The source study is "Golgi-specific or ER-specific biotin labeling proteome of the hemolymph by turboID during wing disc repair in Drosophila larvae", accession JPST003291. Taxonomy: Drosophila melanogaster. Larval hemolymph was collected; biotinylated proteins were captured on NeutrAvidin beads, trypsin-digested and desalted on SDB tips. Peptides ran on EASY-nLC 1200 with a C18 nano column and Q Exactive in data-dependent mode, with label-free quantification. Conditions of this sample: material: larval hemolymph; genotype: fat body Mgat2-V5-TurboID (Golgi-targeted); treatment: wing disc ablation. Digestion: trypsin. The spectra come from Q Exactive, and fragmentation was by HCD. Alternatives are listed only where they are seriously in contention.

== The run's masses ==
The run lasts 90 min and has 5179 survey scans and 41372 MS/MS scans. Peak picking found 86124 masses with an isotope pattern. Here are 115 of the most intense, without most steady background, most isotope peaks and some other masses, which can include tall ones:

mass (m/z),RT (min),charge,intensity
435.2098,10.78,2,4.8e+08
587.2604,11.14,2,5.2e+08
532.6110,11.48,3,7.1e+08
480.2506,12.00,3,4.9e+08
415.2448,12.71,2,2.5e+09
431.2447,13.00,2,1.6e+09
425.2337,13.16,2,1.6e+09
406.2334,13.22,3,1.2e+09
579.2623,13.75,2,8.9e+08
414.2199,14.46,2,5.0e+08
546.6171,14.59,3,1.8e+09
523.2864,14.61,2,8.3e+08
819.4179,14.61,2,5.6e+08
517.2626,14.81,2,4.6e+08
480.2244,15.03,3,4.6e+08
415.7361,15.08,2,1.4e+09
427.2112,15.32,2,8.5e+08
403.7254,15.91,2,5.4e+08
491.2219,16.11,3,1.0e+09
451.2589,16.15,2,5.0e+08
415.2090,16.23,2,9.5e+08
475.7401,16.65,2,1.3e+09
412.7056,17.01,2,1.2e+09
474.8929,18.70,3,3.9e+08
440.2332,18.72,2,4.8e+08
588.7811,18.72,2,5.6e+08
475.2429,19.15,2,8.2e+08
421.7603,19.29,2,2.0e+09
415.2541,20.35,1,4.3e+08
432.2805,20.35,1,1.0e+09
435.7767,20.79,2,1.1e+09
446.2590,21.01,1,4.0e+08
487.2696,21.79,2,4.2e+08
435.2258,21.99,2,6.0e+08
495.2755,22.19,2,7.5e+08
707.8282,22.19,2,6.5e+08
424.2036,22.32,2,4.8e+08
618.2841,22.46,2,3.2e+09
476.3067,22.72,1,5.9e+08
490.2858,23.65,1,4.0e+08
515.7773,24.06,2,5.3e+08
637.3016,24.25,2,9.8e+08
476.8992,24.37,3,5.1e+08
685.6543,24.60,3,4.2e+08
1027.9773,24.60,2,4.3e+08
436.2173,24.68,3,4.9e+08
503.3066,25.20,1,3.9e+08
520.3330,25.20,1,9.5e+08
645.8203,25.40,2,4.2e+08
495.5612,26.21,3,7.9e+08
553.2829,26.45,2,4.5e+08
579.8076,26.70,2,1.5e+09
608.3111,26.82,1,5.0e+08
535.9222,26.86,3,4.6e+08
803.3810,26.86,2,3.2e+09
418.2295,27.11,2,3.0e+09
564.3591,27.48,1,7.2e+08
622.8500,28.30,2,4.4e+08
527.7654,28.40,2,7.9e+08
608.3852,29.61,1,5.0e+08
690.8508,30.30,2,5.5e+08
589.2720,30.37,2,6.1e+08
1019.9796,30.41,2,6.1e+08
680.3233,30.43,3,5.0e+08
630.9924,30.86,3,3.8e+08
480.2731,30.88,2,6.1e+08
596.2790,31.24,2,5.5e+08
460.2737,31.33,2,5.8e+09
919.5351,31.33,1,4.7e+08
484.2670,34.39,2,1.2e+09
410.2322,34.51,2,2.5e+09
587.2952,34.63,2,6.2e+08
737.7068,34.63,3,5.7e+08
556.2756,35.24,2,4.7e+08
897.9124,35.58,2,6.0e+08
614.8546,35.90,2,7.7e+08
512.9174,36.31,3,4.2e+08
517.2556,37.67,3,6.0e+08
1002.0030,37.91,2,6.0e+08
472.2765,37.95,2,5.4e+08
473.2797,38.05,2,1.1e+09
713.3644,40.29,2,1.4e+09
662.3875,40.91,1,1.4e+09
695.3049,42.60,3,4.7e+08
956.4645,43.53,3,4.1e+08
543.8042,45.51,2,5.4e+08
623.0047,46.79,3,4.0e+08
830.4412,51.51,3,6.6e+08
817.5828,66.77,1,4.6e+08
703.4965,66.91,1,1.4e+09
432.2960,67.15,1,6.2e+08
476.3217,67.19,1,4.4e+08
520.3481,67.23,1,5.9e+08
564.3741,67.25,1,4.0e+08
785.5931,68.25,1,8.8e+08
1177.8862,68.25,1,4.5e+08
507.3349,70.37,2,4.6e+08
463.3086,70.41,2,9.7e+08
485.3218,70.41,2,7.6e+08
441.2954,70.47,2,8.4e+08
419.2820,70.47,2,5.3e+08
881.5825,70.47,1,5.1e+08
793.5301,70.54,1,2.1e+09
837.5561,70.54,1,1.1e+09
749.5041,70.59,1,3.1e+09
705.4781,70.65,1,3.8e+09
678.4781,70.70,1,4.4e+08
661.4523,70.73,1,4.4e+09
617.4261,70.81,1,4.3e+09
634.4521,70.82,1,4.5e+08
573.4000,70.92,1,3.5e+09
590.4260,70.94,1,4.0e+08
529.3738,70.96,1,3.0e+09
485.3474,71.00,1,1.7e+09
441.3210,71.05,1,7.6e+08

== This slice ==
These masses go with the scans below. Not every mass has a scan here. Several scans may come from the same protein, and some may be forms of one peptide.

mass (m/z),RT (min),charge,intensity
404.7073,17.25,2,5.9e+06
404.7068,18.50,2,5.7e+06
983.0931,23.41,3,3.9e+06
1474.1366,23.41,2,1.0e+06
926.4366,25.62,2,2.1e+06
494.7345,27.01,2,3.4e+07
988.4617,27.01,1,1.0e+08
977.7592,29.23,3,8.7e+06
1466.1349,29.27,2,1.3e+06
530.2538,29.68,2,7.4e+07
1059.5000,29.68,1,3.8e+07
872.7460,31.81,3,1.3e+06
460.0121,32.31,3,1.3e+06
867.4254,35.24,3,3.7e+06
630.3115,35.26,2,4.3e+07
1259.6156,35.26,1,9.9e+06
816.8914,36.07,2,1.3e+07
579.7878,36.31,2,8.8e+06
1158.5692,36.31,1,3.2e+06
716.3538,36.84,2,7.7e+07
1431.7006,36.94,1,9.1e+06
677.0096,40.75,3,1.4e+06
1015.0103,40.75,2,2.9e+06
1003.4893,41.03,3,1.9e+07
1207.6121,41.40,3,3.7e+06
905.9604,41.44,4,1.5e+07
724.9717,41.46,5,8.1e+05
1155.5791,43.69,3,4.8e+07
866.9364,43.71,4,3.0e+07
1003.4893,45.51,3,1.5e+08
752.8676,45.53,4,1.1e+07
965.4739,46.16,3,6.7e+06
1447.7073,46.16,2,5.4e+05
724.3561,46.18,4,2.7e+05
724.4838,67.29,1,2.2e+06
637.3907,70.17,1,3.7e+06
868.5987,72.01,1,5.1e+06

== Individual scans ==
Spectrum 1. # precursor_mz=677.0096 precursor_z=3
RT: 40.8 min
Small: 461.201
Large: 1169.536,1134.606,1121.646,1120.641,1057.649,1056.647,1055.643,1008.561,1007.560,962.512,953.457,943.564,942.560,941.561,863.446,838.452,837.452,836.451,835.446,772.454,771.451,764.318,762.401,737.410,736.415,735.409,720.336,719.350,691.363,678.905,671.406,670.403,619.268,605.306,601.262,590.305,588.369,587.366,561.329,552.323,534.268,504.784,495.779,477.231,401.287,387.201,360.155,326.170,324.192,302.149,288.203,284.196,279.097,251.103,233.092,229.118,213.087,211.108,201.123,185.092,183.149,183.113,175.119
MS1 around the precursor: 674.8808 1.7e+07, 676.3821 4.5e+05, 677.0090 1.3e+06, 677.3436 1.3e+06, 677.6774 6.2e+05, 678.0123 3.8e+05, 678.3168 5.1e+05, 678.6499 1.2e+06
First choice: (+26.02)-GEFTGTYITAVTATSNEIK - very likely, 85% or something unlisted - long shot, 15%
From: Avidin (AVD, P02701, Gallus gallus), a common contaminant
Fragment ions:
185.092 → a2
213.087 → b2
360.155 → b3
461.201 → b4
590.305 → y5
601.262 → b6-H2O
619.268 → b6
691.363 → y6
762.401 → y7
764.318 → b7-H2O
835.446 → y16++
863.446 → y8
962.512 → y9
1134.606 → y11

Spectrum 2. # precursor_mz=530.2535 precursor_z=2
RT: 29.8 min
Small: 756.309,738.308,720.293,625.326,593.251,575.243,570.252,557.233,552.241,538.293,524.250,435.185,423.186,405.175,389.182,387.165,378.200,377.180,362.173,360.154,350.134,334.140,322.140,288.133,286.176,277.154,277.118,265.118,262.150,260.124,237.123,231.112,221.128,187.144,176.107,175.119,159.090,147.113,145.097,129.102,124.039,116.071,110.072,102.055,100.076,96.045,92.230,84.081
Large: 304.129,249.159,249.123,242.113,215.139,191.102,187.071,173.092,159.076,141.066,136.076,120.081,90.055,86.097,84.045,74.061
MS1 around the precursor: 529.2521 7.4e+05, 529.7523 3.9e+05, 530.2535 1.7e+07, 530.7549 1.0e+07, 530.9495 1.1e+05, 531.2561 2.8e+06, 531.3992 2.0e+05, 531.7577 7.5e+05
First choice: GEFTGTYITA - near certain, 99%
From: Avidin (AVD, P02701, Gallus gallus), a common contaminant
Fragment ions:
74.061 → imm. T
84.045 → imm. E-H2O
86.097 → imm. L/I
90.055 → y1
102.055 → imm. E
120.081 → imm. F
136.076 → imm. Y
159.076 → a2
173.092 → y2-H2O
187.071 → b2
187.144 → int. IT-CO
191.102 → y2
215.139 → int. IT
221.128 → int. FT-CO
231.112 → int. FT-H2O
237.123 → int. TY-CO
242.113 → int. TGT-H2O
249.123 → int. FT
249.159 → int. YI-CO
260.124 → int. TGT
265.118 → int. TY
277.118 → int. EF
277.154 → int. YI
286.176 → y3-H2O
304.129 → int. GTY-H2O
322.140 → int. GTY
334.140 → b3
378.200 → int. TYI
423.186 → int. TGTY
435.185 → b4
575.243 → b6-H2O
593.251 → b6
625.326 → y6
738.308 → b7-H2O
756.309 → b7

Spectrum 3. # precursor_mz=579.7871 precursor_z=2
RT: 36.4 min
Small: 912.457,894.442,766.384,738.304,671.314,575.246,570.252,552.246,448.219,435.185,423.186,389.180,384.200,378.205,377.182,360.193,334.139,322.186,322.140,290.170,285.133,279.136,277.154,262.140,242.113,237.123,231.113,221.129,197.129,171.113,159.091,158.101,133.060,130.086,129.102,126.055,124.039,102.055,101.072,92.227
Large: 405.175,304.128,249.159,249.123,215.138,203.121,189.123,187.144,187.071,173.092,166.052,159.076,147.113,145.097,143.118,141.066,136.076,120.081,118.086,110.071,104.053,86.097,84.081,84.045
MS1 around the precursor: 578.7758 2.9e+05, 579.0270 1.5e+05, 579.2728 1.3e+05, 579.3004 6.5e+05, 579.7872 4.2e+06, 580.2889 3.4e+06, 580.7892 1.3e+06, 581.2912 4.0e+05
Relative to scan 2, the neutral mass is about 99.07 Da heavier. Shared peaks include that scan's b2, b3 and b4. Shifted by that mass: that scan's y1 to 189.123 (y2 here), y2 to 290.170 (y3 here).
First choice: GEFTGTYITAV - near certain, 99%
From: Avidin (AVD, P02701, Gallus gallus), a common contaminant
Fragment ions:
84.045 → imm. E-H2O
86.097 → imm. L/I
102.055 → imm. E
118.086 → y1
120.081 → imm. F
136.076 → imm. Y
145.097 → int. TA-CO
159.076 → a2
171.113 → y2-H2O
173.092 → int. TA
187.071 → b2
187.144 → int. IT-CO
189.123 → y2
197.129 → int. IT-H2O
215.138 → int. IT
221.129 → int. FT-CO
231.113 → int. FT-H2O
249.123 → int. FT
249.159 → int. YI-CO
277.154 → int. YI
290.170 → y3
304.128 → int. GTY-H2O
322.140 → int. GTY
334.139 → b3
423.186 → int. TGTY
435.185 → b4
575.246 → b6-H2O
738.304 → b7-H2O

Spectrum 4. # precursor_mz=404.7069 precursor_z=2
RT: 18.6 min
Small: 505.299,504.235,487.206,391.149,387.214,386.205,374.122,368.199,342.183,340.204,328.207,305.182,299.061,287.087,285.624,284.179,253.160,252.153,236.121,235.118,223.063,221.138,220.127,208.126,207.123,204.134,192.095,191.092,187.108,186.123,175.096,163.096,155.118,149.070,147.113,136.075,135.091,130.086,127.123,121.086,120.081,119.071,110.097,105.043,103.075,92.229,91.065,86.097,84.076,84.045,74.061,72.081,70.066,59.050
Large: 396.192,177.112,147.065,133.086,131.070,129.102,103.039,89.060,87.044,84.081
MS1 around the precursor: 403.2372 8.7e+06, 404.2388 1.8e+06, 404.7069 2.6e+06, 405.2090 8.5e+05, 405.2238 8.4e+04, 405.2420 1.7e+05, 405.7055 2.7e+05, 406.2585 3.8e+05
First choice: [+26.0157]-KC[+45.9877]SLTGK - toss-up, 40% or something unlisted - toss-up, 60%
From: Avidin (AVD, P02701, Gallus gallus), a common contaminant, if the peptide is right
Fragment ions:
74.061 → imm. T
84.081 → imm. K-NH3
86.097 → imm. L/I
127.123 → a1
129.102 → y1-H2O
130.086 → y1-NH3
147.113 → y1
155.118 → b1
186.123 → y2-H2O
187.108 → y2-NH3
204.134 → y2
287.087 → b2-NH3
305.182 → y3
374.122 → b3-NH3
391.149 → b3
396.192 → parent-NH3++
487.206 → b4-NH3
504.235 → b4
505.299 → y5

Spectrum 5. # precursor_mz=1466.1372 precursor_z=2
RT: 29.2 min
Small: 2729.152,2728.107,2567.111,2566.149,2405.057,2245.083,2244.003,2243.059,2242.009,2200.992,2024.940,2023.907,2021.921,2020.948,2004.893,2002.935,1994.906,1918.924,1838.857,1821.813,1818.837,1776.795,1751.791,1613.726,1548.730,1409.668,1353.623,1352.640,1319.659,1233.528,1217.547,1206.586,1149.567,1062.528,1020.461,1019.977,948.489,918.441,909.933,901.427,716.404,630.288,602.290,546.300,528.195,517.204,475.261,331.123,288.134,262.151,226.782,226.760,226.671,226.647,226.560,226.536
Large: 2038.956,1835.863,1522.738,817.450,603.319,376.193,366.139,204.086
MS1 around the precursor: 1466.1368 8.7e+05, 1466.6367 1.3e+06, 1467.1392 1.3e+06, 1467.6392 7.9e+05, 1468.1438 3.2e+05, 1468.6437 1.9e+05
First choice: WTNDLGSN(+1095.40)MTIGAVNSR - very likely, 90%
From: Avidin (AVD, P02701, Gallus gallus), a common contaminant
Fragment ions:
204.086 → ox HexNAc
262.151 → y2
288.134 → b2
331.123 → int. TND
366.139 → ox HexHexNAc
376.193 → y3
475.261 → y4
517.204 → b4
528.195 → ox Hex2HexNAc
546.300 → y5
602.290 → a5
603.319 → y6
630.288 → b5
716.404 → y7
817.450 → y8
918.441 → Y0++
948.489 → y9
1019.977 → Y1++
1062.528 → y10
1149.567 → y11
1206.586 → y12
1319.659 → y13
1548.730 → y15
1835.863 → Y0
2038.956 → Y1
2242.009 → Y2
2566.149 → Y4

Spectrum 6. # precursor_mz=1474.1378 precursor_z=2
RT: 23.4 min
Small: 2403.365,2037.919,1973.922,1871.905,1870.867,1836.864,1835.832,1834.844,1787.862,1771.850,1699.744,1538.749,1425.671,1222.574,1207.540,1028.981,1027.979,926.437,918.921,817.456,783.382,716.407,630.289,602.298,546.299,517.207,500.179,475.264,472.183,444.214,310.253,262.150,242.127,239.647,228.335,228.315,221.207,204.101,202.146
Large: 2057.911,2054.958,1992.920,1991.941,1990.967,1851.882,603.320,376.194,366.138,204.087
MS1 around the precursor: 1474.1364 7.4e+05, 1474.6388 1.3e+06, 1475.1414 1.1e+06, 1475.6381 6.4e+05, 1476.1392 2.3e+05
First choice: WTNDLGSN(+1095.40)M(+15.99)TIGAVNSR - very likely, 90%
From: Avidin (AVD, P02701, Gallus gallus), a common contaminant
Fragment ions:
204.087 → ox HexNAc
262.150 → y2
366.138 → ox HexHexNAc
376.194 → y3
475.264 → y4
500.179 → b4-NH3
517.207 → b4
546.299 → y5
602.298 → a5
603.320 → y6
630.289 → b5
716.407 → y7
817.456 → y8
926.437 → Y0++
1027.979 → Y1++
1222.574 → y12
1851.882 → Y0
2054.958 → Y1

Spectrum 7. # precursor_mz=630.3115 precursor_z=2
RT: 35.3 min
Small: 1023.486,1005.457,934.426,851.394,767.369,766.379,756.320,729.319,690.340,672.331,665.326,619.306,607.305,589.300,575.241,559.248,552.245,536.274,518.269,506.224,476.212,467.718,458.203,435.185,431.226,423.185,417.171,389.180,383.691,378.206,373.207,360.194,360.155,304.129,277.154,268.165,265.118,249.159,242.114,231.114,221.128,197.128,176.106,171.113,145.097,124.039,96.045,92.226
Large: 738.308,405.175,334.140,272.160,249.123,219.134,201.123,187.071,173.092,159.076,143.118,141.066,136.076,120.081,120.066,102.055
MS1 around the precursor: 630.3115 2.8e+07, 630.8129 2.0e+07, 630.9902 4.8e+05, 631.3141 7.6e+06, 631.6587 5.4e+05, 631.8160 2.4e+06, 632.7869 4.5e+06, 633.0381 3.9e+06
Compared with scan 3, this peptide measures about 101.05 Da heavier. Recurring here: scan 3's b2, b3 and b4. Moved by the same mass: scan 3's y1 to 219.134 (y2 here).
First choice: GEFTGTYITAVT - near certain, 99%
From: Avidin (AVD, P02701, Gallus gallus), a common contaminant
Fragment ions:
102.055 → y1-H2O
120.066 → y1
120.081 → imm. F
136.076 → imm. Y
143.118 → int. AV-CO
145.097 → int. TA-CO
159.076 → a2
171.113 → int. AV
173.092 → int. TA
187.071 → b2
201.123 → y2-H2O
219.134 → y2
221.128 → int. FT-CO
231.114 → int. FT-H2O
249.123 → int. FT
249.159 → int. YI-CO
265.118 → int. TY
272.160 → y3-H2O
277.154 → int. YI
334.140 → b3
373.207 → y4-H2O
423.185 → int. TGTY
435.185 → b4
575.241 → b6-H2O
738.308 → b7-H2O
756.320 → b7
851.394 → b8-H2O
1023.486 → b10-H2O

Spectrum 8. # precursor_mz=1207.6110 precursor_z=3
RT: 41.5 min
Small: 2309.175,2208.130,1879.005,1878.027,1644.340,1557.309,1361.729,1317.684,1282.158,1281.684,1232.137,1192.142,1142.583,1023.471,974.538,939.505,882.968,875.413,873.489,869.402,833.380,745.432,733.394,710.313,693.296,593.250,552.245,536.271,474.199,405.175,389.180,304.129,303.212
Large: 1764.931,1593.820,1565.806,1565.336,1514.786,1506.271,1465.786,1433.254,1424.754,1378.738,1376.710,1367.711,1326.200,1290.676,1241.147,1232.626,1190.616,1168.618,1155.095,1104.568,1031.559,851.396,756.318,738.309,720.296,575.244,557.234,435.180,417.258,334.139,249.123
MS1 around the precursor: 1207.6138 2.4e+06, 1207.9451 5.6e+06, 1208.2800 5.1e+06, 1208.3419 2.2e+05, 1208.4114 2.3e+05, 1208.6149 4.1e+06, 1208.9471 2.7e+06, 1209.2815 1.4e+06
Relative to scan 2, the neutral mass is about 2561.32 Da heavier. Recurring here: that scan's b3, b6 and b7.
First choice: GEFTGTYITAVTATSNEIK(+42.01)ESPLHGTQNTINKR - very likely, 90%
From: Avidin (AVD, P02701, Gallus gallus), a common contaminant
Fragment ions:
249.123 → int. FT
303.212 → y2
334.139 → b3
417.258 → y3
474.199 → b5-H2O
575.244 → b6-H2O
593.250 → b6
733.394 → y13++
738.309 → b7-H2O
745.432 → y6
756.318 → b7
851.396 → b8-H2O
869.402 → b8
873.489 → y7
882.968 → y15++
939.505 → y16++
974.538 → y8
1023.471 → b10-H2O
1031.559 → y9
1104.568 → y19++
1155.095 → y20++
1168.618 → y10
1190.616 → y21++
1232.137 → y22-H2O++
1232.626 → y22-NH3++
1241.147 → y22++
1281.684 → y11
1282.158 → y23-NH3++
1290.676 → y23++
1317.684 → y24-NH3++
1326.200 → y24++
1361.729 → y12-NH3
1367.711 → y25-H2O++
1376.710 → y25++
1378.738 → y12
1424.754 → y26-NH3++
1433.254 → y26++
1465.786 → y13
1506.271 → y27-NH3++
1514.786 → y27++
1593.820 → y29++
1644.340 → y30++
1764.931 → y15
1878.027 → y16
2208.130 → y19
2309.175 → y20

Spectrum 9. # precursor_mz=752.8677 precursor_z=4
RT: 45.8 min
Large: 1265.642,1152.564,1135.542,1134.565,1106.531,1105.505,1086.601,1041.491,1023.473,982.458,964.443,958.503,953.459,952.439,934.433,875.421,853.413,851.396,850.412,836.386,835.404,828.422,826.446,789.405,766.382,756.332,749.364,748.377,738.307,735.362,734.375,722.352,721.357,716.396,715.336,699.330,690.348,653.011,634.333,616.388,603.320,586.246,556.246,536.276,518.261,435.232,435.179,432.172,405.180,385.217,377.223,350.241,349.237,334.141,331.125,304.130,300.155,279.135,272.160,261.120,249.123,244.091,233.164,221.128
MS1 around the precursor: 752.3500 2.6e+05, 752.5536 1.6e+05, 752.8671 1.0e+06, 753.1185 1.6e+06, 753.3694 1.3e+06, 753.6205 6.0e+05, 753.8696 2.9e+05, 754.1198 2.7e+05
Relative to scan 8, the neutral mass is about 612.37 Da lighter. Recurring here: that scan's b3 and b7. Moved by the same mass: that scan's y7 to 261.120 (y2 here), y10 to 556.246 (y5 here), y12 to 766.382 (y7 here), y13 to 853.413 (y8 here), y15 to 1152.564 (y10 here).
First choice: GEFTGTYITAVTATSNEIK(+42.01)ESPLHGTQN - very likely, 90%
From: Avidin (AVD, P02701, Gallus gallus), a common contaminant
Fragment ions:
221.128 → int. FT-CO
244.091 → y2-NH3
249.123 → int. FT
261.120 → y2
272.160 → int. TAV
300.155 → int. K(+42.01)E
331.125 → int. SNE
334.141 → b3
432.172 → int. TSNE
435.179 → b4
435.232 → int. SPLH
556.246 → y5
634.333 → int. PLHGTQ
738.307 → b7-H2O
748.377 → parent-H2O++++
749.364 → y7-NH3
756.332 → b7
766.382 → y7
835.404 → y8-H2O
836.386 → y8-NH3
851.396 → b8-H2O
853.413 → y8
875.421 → y16-H2O++
952.439 → b9-H2O
964.443 → y9-H2O
982.458 → y9
1023.473 → b10-H2O
1041.491 → b10
1134.565 → y10-H2O
1135.542 → y10-NH3
1152.564 → y10
1265.642 → y11

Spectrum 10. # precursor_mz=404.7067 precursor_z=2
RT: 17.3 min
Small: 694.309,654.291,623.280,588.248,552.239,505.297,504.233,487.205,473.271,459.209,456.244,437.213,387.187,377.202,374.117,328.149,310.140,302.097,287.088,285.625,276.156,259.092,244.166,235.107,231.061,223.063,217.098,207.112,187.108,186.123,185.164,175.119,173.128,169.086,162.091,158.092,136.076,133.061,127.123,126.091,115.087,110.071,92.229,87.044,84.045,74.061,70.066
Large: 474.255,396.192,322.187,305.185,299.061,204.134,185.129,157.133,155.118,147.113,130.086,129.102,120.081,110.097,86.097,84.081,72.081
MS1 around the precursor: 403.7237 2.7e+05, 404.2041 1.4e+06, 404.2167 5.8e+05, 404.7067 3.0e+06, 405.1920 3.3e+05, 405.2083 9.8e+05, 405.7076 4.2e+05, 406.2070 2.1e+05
First choice: [+26.0157]-KC[+45.9877]SLTGK - toss-up, 40% or something unlisted - toss-up, 60%
From: Avidin (AVD, P02701, Gallus gallus), a common contaminant, if the peptide is right
Fragment ions:
74.061 → imm. T
84.081 → imm. K-NH3
86.097 → imm. L/I
127.123 → a1
129.102 → y1-H2O
130.086 → y1-NH3
147.113 → y1
155.118 → b1
186.123 → y2-H2O
187.108 → y2-NH3
204.134 → y2
287.088 → b2-NH3
305.185 → y3
374.117 → b3-NH3
396.192 → parent-NH3++
487.205 → b4-NH3
504.233 → b4
505.297 → y5
588.248 → b5-NH3
654.291 → y6

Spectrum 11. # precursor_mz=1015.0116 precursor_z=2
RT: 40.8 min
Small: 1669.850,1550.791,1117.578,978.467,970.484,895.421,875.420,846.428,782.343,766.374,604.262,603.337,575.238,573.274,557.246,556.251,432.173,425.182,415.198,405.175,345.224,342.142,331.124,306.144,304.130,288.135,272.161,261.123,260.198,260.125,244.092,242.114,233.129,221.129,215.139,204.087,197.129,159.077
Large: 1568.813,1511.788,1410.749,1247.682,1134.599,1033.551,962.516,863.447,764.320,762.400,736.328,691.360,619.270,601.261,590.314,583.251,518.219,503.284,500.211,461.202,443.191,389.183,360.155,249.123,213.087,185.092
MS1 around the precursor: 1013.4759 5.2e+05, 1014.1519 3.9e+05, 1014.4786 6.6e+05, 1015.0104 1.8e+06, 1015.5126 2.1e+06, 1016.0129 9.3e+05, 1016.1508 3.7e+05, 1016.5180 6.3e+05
Same neutral mass as scan 1, at another charge and at about the same time. Recurring here: scan 1's b4, b6, y5, y6, y7, y8, y9 and y11.
First choice: (+26.02)-GEFTGTYITAVTATSNEIK - very likely, 85% or something unlisted - long shot, 15%
From: Avidin (AVD, P02701, Gallus gallus), a common contaminant
Fragment ions:
159.077 → int. TG
185.092 → a2
197.129 → int. IT-H2O
213.087 → b2
215.139 → int. IT
221.129 → int. FT-CO
242.114 → int. TGT-H2O
244.092 → int. NE
249.123 → int. FT
260.125 → int. TGT
260.198 → y2
272.161 → int. TAV
288.135 → int. FTG-H2O
306.144 → int. FTG
331.124 → int. SNE
342.142 → b3-H2O
360.155 → b3
432.173 → int. TSNE
443.191 → b4-H2O
461.202 → b4
500.211 → b5-H2O
503.284 → y4
518.219 → b5
590.314 → y5
601.261 → b6-H2O
619.270 → b6
691.360 → y6
762.400 → y7
764.320 → b7-H2O
782.343 → b7
846.428 → y8-NH3
863.447 → y8
895.421 → b8
962.516 → y9
1033.551 → y10
1117.578 → y11-NH3
1134.599 → y11
1247.682 → y12
1410.749 → y13
1511.788 → y14
1550.791 → y15-H2O
1568.813 → y15
1669.850 → y16

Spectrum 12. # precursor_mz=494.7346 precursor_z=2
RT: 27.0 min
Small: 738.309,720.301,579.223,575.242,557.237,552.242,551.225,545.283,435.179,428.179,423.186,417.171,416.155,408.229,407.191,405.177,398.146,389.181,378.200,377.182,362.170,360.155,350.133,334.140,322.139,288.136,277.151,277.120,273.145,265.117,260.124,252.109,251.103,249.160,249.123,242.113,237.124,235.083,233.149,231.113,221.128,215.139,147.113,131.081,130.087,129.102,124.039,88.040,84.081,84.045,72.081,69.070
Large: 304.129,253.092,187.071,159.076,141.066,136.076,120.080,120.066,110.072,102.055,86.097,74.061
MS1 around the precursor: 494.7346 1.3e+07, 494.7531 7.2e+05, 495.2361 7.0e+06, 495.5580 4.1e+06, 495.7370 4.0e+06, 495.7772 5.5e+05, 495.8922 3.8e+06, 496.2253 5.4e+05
Compared with scan 2, this peptide measures about 71.04 Da lighter. The peaks in common include scan 2's b2 and b3. Moved by the same mass: scan 2's y2 to 120.066 (y1 here).
First choice: GEFTGTYIT - near certain, 98%
From: Avidin (AVD, P02701, Gallus gallus), a common contaminant
Fragment ions:
74.061 → imm. T
84.045 → imm. E-H2O
86.097 → imm. L/I
102.055 → y1-H2O
120.066 → y1
120.080 → imm. F
136.076 → imm. Y
159.076 → a2
187.071 → b2
215.139 → y2-H2O
221.128 → int. FT-CO
231.113 → int. FT-H2O
233.149 → y2
237.124 → int. TY-CO
242.113 → int. TGT-H2O
249.123 → int. FT
260.124 → int. TGT
265.117 → int. TY
277.120 → int. EF
304.129 → int. GTY-H2O
322.139 → int. GTY
334.140 → b3
378.200 → y3-H2O
407.191 → int. FTGT
423.186 → int. TGTY
575.242 → b6-H2O
738.309 → b7-H2O

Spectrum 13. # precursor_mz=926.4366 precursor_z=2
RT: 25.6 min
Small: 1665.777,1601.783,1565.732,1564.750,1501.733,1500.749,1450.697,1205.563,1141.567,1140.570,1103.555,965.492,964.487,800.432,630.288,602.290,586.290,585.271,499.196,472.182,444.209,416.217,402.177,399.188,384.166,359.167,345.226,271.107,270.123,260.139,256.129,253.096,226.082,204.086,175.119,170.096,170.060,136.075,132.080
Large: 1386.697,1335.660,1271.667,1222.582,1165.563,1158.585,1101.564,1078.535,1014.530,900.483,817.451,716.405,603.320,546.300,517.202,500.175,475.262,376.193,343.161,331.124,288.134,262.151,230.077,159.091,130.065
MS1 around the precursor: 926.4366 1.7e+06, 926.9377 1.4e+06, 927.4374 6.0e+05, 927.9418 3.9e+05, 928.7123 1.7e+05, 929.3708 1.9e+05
First choice: WTNDLGSNM(+15.99)TIGAVNSR - near certain, 99%
From: Avidin (AVD, P02701, Gallus gallus), a common contaminant
Fragment ions:
159.091 → imm. W
175.119 → y1
230.077 → int. ND
260.139 → a2
262.151 → y2
270.123 → b2-H2O
288.134 → b2
331.124 → int. TND
343.161 → int. NDL
359.167 → y3-NH3
376.193 → y3
384.166 → b3-H2O
402.177 → b3
444.209 → int. TNDL
475.262 → y4
499.196 → b4-H2O
500.175 → b4-NH3
517.202 → b4
546.300 → y5
586.290 → y6-NH3
602.290 → a5
603.320 → y6
630.288 → b5
716.405 → y7
800.432 → y8-NH3
817.451 → y8
900.483 → y9-CH4SO
964.487 → y9
965.492 → y9 M+1
1014.530 → y10-CH4SO
1078.535 → y10
1101.564 → y11-CH4SO
1158.585 → y12-CH4SO
1165.563 → y11
1205.563 → y12-NH3
1222.582 → y12
1271.667 → y13-CH4SO
1335.660 → y13
1386.697 → y14-CH4SO
1450.697 → y14
1564.750 → y15
1601.783 → y16-CH4SO
1665.777 → y16

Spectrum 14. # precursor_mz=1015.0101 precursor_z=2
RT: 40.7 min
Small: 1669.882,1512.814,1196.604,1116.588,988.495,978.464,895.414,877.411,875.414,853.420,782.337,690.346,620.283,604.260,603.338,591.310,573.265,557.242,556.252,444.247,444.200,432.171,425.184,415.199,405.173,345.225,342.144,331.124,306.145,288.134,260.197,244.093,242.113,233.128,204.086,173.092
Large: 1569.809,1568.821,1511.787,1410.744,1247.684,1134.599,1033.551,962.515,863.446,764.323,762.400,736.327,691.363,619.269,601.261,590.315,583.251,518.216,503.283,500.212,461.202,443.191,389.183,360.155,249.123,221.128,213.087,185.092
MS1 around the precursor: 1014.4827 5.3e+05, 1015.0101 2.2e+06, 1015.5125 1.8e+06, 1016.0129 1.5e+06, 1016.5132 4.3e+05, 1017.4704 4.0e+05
Same neutral mass as scan 1, in a different charge state and at about the same time. The peaks in common include that scan's b4, b6, y5, y6, y7, y8, y9 and y11.
First choice: (+26.02)-GEFTGTYITAVTATSNEIK - likely, 80% or something unlisted - long shot, 20%
From: Avidin (AVD, P02701, Gallus gallus), a common contaminant, if the peptide is right
Fragment ions:
173.092 → int. TA
185.092 → a2
213.087 → b2
221.128 → int. FT-CO
244.093 → int. NE
249.123 → int. FT
260.197 → y2
288.134 → int. FTG-H2O
306.145 → int. FTG
331.124 → int. SNE
342.144 → b3-H2O
360.155 → b3
432.171 → int. TSNE
443.191 → b4-H2O
461.202 → b4
500.212 → b5-H2O
503.283 → y4
590.315 → y5
601.261 → b6-H2O
619.269 → b6
691.363 → y6
762.400 → y7
764.323 → b7-H2O
782.337 → b7
863.446 → y8
877.411 → b8-H2O
895.414 → b8
962.515 → y9
978.464 → b9-H2O
1033.551 → y10
1116.588 → y11-H2O
1134.599 → y11
1247.684 → y12
1410.744 → y13
1511.787 → y14
1568.821 → y15
1669.882 → y16

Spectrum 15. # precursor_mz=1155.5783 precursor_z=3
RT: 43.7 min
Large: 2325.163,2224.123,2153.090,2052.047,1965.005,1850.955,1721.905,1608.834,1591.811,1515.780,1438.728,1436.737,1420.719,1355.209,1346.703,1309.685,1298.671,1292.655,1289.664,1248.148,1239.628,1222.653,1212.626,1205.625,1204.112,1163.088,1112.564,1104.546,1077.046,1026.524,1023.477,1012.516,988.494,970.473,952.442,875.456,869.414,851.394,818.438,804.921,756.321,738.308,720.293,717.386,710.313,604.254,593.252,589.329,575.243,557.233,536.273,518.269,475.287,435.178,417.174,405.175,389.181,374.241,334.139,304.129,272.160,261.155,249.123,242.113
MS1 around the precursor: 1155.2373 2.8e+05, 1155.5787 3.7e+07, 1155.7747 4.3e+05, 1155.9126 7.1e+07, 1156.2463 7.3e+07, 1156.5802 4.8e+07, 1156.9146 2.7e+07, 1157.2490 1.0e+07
Against scan 8, this peptide measures about 156.10 Da lighter. The peaks in common include that scan's b3, b6, b7 and b8. Moved by the same mass: scan 8's y3 to 261.155 (y2 here), y6 to 589.329 (y5 here), y7 to 717.386 (y6 here), y8 to 818.438 (y7 here), y9 to 875.456 (y8 here).
First choice: GEFTGTYITAVTATSNEIK(+42.01)ESPLHGTQNTINK - very likely, 90%
From: Avidin (AVD, P02701, Gallus gallus), a common contaminant
Fragment ions:
249.123 → int. FT
261.155 → y2
272.160 → int. TAV
334.139 → b3
374.241 → y3
417.174 → b4-H2O
475.287 → y4
575.243 → b6-H2O
589.329 → y5
593.252 → b6
717.386 → y6
738.308 → b7-H2O
756.321 → b7
804.921 → y14++
818.438 → y7
851.394 → b8-H2O
869.414 → b8
875.456 → y8
952.442 → b9-H2O
1012.516 → y9
1023.477 → b10-H2O
1026.524 → y18++
1077.046 → y19++
1112.564 → y20++
1163.088 → y21++
1204.112 → y22-NH3++
1205.625 → y11-NH3
1212.626 → y22++
1222.653 → y11
1239.628 → y23-NH3++
1248.148 → y23++
1289.664 → y24-H2O++
1292.655 → y12-NH3
1298.671 → y24++
1309.685 → y12
1346.703 → y25-NH3++
1355.209 → y25++
1420.719 → y13-H2O
1436.737 → y26++
1438.728 → y13
1515.780 → y28++
1591.811 → y14-NH3
1608.834 → y14
1721.905 → y15
1850.955 → y16
1965.005 → y17
2052.047 → y18
2153.090 → y19
2224.123 → y20
2325.163 → y21

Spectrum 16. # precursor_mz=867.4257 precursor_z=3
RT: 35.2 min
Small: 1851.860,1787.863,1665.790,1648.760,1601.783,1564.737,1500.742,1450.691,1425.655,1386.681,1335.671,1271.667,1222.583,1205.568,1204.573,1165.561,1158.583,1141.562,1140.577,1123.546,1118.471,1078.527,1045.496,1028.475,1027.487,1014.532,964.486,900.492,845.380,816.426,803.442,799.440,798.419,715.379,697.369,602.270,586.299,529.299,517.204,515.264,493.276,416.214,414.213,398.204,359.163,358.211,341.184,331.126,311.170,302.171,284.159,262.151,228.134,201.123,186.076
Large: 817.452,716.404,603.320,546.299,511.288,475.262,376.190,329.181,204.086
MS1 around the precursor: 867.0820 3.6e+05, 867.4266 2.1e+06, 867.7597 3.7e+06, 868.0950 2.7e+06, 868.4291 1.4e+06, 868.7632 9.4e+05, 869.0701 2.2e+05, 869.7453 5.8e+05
First choice: KC[+45.9877]SLTGKWTNDLGSNMTIGAVNSR selected as M+1 - very likely, 90%
From: Avidin (AVD, P02701, Gallus gallus), a common contaminant
Fragment ions:
201.123 → int. SL
228.134 → int. GAV
262.151 → y2
284.159 → int. SLT-H2O
302.171 → int. SLT
331.126 → int. TND
359.163 → y3-NH3
376.190 → y3
475.262 → y4
517.204 → int. WTND
546.299 → y5
586.299 → y6-NH3
603.320 → y6
716.404 → y7
799.440 → y8-H2O
817.452 → y8
1027.487 → b19++
1450.691 → b13

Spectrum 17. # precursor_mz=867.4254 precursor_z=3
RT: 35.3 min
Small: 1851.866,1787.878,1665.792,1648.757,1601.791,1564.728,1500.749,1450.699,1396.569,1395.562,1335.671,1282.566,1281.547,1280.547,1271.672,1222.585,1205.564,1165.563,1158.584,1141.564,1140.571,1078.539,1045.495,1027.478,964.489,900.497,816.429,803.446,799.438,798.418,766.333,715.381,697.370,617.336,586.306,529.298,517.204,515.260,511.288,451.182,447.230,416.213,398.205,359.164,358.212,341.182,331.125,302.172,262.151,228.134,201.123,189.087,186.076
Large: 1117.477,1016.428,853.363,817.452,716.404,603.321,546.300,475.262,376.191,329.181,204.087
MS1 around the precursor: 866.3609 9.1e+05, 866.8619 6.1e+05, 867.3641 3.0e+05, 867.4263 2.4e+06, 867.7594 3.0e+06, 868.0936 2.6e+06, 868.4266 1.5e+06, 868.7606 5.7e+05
First choice: KC[+45.9877]SLTGKWTNDLGSNMTIGAVNSR selected as M+1 - very likely, 90%
From: Avidin (AVD, P02701, Gallus gallus), a common contaminant
Fragment ions:
201.123 → int. SL
228.134 → int. GAV
262.151 → y2
302.172 → int. SLT
331.125 → int. TND
359.164 → y3-NH3
376.191 → y3
475.262 → y4
517.204 → int. WTND
546.300 → y5
603.321 → y6
716.404 → y7
799.438 → y8-H2O
817.452 → y8
1027.478 → b19++

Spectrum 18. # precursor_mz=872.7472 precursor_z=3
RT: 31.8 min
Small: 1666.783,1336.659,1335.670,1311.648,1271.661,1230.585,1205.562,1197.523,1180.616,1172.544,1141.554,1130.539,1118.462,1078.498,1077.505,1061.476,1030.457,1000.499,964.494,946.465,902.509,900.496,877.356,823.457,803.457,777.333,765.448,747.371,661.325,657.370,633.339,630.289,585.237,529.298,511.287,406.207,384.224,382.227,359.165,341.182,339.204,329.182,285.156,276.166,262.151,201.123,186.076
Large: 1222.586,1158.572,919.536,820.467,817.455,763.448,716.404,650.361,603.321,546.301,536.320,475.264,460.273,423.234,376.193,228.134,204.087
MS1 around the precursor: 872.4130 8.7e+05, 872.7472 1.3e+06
Compared with scan 13, the neutral mass is about 764.36 Da heavier. Recurring here: scan 13's y4, y5, y6, y7, y8, y9, y12 and y13.
First choice: KC[+45.9877]SLTGKWTN[+0.9840]DLGSNM[+15.9949]TIGAVNSR - very likely, 85% or something unlisted - long shot, 15%
From: Avidin (AVD, P02701, Gallus gallus), a common contaminant
Fragment ions:
228.134 → int. GAV
262.151 → y2
285.156 → int. AVN
359.165 → y3-NH3
376.193 → y3
475.264 → y4
546.301 → y5
603.321 → y6
716.404 → y7
817.455 → y8
900.496 → y9-CH4SO
964.494 → y9
1205.562 → y12-NH3
1222.586 → y12
1335.670 → y13
1666.783 → y16

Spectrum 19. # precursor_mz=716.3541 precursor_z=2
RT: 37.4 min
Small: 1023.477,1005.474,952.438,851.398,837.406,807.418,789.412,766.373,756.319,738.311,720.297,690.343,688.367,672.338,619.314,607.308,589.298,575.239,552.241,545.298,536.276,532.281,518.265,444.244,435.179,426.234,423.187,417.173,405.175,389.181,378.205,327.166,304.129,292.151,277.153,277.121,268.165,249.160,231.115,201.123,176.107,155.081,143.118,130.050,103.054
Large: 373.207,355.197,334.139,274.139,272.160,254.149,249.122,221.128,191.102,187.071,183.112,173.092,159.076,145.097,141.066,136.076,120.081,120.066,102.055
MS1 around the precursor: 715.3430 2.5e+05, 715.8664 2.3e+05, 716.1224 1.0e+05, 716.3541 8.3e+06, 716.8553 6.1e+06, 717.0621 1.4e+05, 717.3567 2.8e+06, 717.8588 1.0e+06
Against scan 7, this peptide measures about 172.09 Da heavier. The peaks in common include that scan's b2, b3, b7 and y1.
First choice: GEFTGTYITAVTAT - near certain, 99%
From: Avidin (AVD, P02701, Gallus gallus), a common contaminant
Fragment ions:
102.055 → y1-H2O
120.066 → y1
120.081 → imm. F
136.076 → imm. Y
159.076 → a2
173.092 → y2-H2O
183.112 → int. VT-H2O
187.071 → b2
191.102 → y2
201.123 → int. VT
221.128 → int. FT-CO
249.122 → int. FT
249.160 → int. YI-CO
254.149 → int. TAV-H2O
272.160 → int. TAV
274.139 → y3-H2O
277.153 → int. YI
292.151 → y3
334.139 → b3
373.207 → y4-H2O
378.205 → int. TYI
417.173 → b4-H2O
423.187 → int. TGTY
444.244 → y5-H2O
545.298 → y6-H2O
738.311 → b7-H2O
756.319 → b7
851.398 → b8-H2O
952.438 → b9-H2O
1023.477 → b10-H2O

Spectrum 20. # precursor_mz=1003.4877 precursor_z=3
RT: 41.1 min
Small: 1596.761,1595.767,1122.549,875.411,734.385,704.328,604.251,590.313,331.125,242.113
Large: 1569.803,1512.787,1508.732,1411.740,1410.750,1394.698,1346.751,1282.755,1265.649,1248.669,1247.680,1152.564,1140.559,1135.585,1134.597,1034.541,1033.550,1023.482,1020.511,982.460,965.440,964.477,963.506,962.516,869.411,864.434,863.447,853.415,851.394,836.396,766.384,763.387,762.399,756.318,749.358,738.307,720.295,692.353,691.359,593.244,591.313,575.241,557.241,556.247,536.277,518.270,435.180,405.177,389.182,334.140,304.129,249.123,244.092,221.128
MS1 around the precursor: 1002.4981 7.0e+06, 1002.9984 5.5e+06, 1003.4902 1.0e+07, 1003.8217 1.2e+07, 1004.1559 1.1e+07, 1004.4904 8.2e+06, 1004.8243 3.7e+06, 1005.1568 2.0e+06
Same neutral mass as scan 9, in a different charge state, but 5 min earlier. Recurring here: that scan's b3, b7, y5, y7, y8, y9, y10 and y11.
First choice: GEFTGTYITAVTATSNEIK(+42.01)ESPLHGTQN - near certain, 99%
From: Avidin (AVD, P02701, Gallus gallus), a common contaminant
Fragment ions:
221.128 → int. FT-CO
244.092 → y2-NH3
249.123 → int. FT
331.125 → int. SNE
334.140 → b3
556.247 → y5
575.241 → b6-H2O
738.307 → b7-H2O
749.358 → y7-NH3
756.318 → b7
766.384 → y7
836.396 → y8-NH3
851.394 → b8-H2O
853.415 → y8
869.411 → b8
965.440 → y9-NH3
982.460 → y9
1023.482 → b10-H2O
1122.549 → b11-H2O
1140.559 → b11
1152.564 → y10
1265.649 → y11
1394.698 → y12
1508.732 → y13
1595.767 → y14
1596.761 → b16-H2O

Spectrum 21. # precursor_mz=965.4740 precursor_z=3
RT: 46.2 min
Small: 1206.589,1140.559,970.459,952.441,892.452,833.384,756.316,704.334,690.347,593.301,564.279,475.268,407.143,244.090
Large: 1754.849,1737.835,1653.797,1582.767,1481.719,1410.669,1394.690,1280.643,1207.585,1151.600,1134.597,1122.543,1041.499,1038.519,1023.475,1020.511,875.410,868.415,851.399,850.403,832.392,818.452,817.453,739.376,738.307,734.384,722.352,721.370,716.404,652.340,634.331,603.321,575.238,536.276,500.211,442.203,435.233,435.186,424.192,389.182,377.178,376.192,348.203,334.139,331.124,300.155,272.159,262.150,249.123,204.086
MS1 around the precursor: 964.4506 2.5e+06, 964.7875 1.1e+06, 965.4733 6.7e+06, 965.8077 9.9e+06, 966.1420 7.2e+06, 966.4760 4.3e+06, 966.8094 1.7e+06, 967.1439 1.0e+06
Relative to scan 20, this peptide measures about 114.04 Da lighter. The peaks in common include scan 20's b3, b7 and b11. Moved by the same mass: scan 20's y5 to 442.203 (y4 here), y7 to 652.340 (y6 here), y8 to 739.376 (y7 here), y9 to 868.415 (y8 here), y10 to 1038.519 (y9 here).
First choice: GEFTGTYITAVTATSNEIK(+42.01)ESPLHGTQ - near certain, 99%
From: Avidin (AVD, P02701, Gallus gallus), a common contaminant
Fragment ions:
244.090 → int. NE
249.123 → int. FT
272.159 → int. TAV
300.155 → int. K(+42.01)E
331.124 → int. SNE
334.139 → b3
348.203 → int. PLH
424.192 → y4-H2O
435.186 → b4
435.233 → int. SPLH
442.203 → y4
634.331 → y6-H2O
652.340 → y6
722.352 → y7-NH3
738.307 → b7-H2O
739.376 → y7
756.316 → b7
850.403 → y8-H2O
851.399 → b8-H2O
868.415 → y8
952.441 → b9-H2O
970.459 → b9
1020.511 → y9-H2O
1023.475 → b10-H2O
1038.519 → y9
1122.543 → b11-H2O
1140.559 → b11
1151.600 → y10
1280.643 → y11
1394.690 → y12
1410.669 → y26-NH3++
1481.719 → y13
1582.767 → y14
1653.797 → y15
1737.835 → y16-NH3
1754.849 → y16

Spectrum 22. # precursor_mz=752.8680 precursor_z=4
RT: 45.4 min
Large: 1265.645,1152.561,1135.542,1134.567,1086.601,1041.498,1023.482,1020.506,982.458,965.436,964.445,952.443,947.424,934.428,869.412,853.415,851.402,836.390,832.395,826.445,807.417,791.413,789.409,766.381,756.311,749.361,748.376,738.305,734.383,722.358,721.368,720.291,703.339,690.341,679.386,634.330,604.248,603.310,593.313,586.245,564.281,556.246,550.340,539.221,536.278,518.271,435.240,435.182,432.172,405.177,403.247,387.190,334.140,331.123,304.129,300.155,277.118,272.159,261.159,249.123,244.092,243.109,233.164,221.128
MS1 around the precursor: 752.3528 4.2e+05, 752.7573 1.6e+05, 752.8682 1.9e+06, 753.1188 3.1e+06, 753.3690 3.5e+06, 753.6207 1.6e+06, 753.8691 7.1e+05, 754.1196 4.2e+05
Same precursor as scan 9 and at about the same time. The peaks in common include that scan's b4, b10, y5, y7, y8, y9, y10 and y11.
First choice: GEFTGTYITAVTATSNEIK(+42.01)ESPLHGTQN - very likely, 90%
From: Avidin (AVD, P02701, Gallus gallus), a common contaminant
Fragment ions:
221.128 → int. FT-CO
243.109 → y2-H2O
244.092 → y2-NH3
249.123 → int. FT
272.159 → int. TAV
277.118 → int. EF
300.155 → int. K(+42.01)E
331.123 → int. SNE
334.140 → b3
432.172 → int. TSNE
435.182 → b4
539.221 → y5-NH3
556.246 → y5
634.330 → int. PLHGTQ
738.305 → b7-H2O
749.361 → y7-NH3
756.311 → b7
766.381 → y7
836.390 → y8-NH3
851.402 → b8-H2O
853.415 → y8
869.412 → b8
952.443 → b9-H2O
964.445 → y9-H2O
965.436 → y9-NH3
982.458 → y9
1023.482 → b10-H2O
1041.498 → b10
1135.542 → y10-NH3
1152.561 → y10
1265.645 → y11

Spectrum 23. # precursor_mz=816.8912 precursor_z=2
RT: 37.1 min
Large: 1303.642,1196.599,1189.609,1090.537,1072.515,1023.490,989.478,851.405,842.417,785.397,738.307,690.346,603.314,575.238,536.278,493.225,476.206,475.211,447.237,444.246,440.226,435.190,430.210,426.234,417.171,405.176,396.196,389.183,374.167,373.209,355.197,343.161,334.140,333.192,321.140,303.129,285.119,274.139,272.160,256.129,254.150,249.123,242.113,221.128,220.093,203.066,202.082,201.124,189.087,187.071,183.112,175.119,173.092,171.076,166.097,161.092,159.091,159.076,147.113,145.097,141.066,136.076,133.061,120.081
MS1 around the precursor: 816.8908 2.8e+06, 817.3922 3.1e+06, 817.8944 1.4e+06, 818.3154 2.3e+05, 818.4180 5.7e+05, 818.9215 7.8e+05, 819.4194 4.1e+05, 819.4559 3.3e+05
Against scan 19, this peptide measures about 201.07 Da heavier. Recurring here: scan 19's b2 and b3. Moved by the same mass: that scan's y1 to 321.140 (y3 here), y3 to 493.225 (y5 here).
First choice: GEFTGTYITAVTATSN - very likely, 90%
From: Avidin (AVD, P02701, Gallus gallus), a common contaminant
Fragment ions:
120.081 → imm. F
133.061 → y1
136.076 → imm. Y
145.097 → int. TA-CO
159.076 → a2
161.092 → int. TS-CO
171.076 → int. TS-H2O
173.092 → int. TA
183.112 → int. VT-H2O
187.071 → b2
189.087 → int. TS
201.124 → int. VT
202.082 → y2-H2O
203.066 → y2-NH3
220.093 → y2
221.128 → int. FT-CO
249.123 → int. FT
254.150 → int. TAV-H2O
256.129 → int. TAT-H2O
272.160 → int. TAV
274.139 → int. TAT
303.129 → y3-H2O
321.140 → y3
334.140 → b3
373.209 → int. TAVT
374.167 → y4-H2O
435.190 → b4
475.211 → y5-H2O
493.225 → y5
738.307 → b7-H2O

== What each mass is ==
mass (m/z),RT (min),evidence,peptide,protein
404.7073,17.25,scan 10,[+26.0157]-KC[+45.9877]SLTGK (only a guess),"AVD of Gallus gallus, a contaminant, if the peptide is right"
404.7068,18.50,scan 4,[+26.0157]-KC[+45.9877]SLTGK (only a guess),"AVD of Gallus gallus, a contaminant, if the peptide is right"
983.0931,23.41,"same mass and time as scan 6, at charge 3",WTNDLGSN(+1095.40)M(+15.99)TIGAVNSR,"AVD of Gallus gallus, a contaminant"
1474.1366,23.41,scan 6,WTNDLGSN(+1095.40)M(+15.99)TIGAVNSR,"AVD of Gallus gallus, a contaminant"
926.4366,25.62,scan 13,WTNDLGSNM(+15.99)TIGAVNSR,"AVD of Gallus gallus, a contaminant"
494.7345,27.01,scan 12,GEFTGTYIT,"AVD of Gallus gallus, a contaminant"
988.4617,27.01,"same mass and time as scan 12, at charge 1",GEFTGTYIT,"AVD of Gallus gallus, a contaminant"
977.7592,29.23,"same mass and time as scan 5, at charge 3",WTNDLGSN(+1095.40)MTIGAVNSR,"AVD of Gallus gallus, a contaminant"
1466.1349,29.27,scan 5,WTNDLGSN(+1095.40)MTIGAVNSR,"AVD of Gallus gallus, a contaminant"
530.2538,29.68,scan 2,GEFTGTYITA,"AVD of Gallus gallus, a contaminant"
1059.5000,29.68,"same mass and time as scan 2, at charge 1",GEFTGTYITA,"AVD of Gallus gallus, a contaminant"
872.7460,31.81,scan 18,KC[+45.9877]SLTGKWTN[+0.9840]DLGSNM[+15.9949]TIGAVNSR,"AVD of Gallus gallus, a contaminant"
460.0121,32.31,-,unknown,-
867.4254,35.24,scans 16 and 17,KC[+45.9877]SLTGKWTNDLGSNMTIGAVNSR selected as M+1,"AVD of Gallus gallus, a contaminant"
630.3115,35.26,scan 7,GEFTGTYITAVT,"AVD of Gallus gallus, a contaminant"
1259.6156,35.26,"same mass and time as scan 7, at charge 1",GEFTGTYITAVT,"AVD of Gallus gallus, a contaminant"
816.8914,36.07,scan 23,GEFTGTYITAVTATSN,"AVD of Gallus gallus, a contaminant"
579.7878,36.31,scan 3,GEFTGTYITAV,"AVD of Gallus gallus, a contaminant"
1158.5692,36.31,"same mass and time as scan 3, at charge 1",GEFTGTYITAV,"AVD of Gallus gallus, a contaminant"
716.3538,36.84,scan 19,GEFTGTYITAVTAT,"AVD of Gallus gallus, a contaminant"
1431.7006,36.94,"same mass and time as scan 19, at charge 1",GEFTGTYITAVTAT,"AVD of Gallus gallus, a contaminant"
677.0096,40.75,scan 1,(+26.02)-GEFTGTYITAVTATSNEIK,"AVD of Gallus gallus, a contaminant"
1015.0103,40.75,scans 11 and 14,(+26.02)-GEFTGTYITAVTATSNEIK,"AVD of Gallus gallus, a contaminant"
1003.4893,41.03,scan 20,GEFTGTYITAVTATSNEIK(+42.01)ESPLHGTQN,"AVD of Gallus gallus, a contaminant"
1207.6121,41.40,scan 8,GEFTGTYITAVTATSNEIK(+42.01)ESPLHGTQNTINKR,"AVD of Gallus gallus, a contaminant"
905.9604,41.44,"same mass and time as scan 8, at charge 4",GEFTGTYITAVTATSNEIK(+42.01)ESPLHGTQNTINKR,"AVD of Gallus gallus, a contaminant"
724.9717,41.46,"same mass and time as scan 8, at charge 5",GEFTGTYITAVTATSNEIK(+42.01)ESPLHGTQNTINKR,"AVD of Gallus gallus, a contaminant"
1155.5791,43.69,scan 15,GEFTGTYITAVTATSNEIK(+42.01)ESPLHGTQNTINK,"AVD of Gallus gallus, a contaminant"
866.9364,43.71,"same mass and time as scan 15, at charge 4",GEFTGTYITAVTATSNEIK(+42.01)ESPLHGTQNTINK,"AVD of Gallus gallus, a contaminant"
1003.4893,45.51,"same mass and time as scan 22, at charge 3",GEFTGTYITAVTATSNEIK(+42.01)ESPLHGTQN,"AVD of Gallus gallus, a contaminant"
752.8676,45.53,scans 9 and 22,GEFTGTYITAVTATSNEIK(+42.01)ESPLHGTQN,"AVD of Gallus gallus, a contaminant"
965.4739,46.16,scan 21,GEFTGTYITAVTATSNEIK(+42.01)ESPLHGTQ,"AVD of Gallus gallus, a contaminant"
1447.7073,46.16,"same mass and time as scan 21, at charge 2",GEFTGTYITAVTATSNEIK(+42.01)ESPLHGTQ,"AVD of Gallus gallus, a contaminant"
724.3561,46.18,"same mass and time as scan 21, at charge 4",GEFTGTYITAVTATSNEIK(+42.01)ESPLHGTQ,"AVD of Gallus gallus, a contaminant"
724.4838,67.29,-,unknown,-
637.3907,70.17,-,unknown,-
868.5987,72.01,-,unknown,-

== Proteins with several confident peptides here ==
- Scans 1, 2, 3, 5, 6, 7, 8, 9, 11, 12, 13, 15, 16, 17, 18, 19, 20, 21, 22 and 23: 13 peptides of Avidin (AVD, P02701, Gallus gallus), a common contaminant. These scans cover residues 27-83 of its 152 residues. Scans 4, 10 and 14 may belong here too.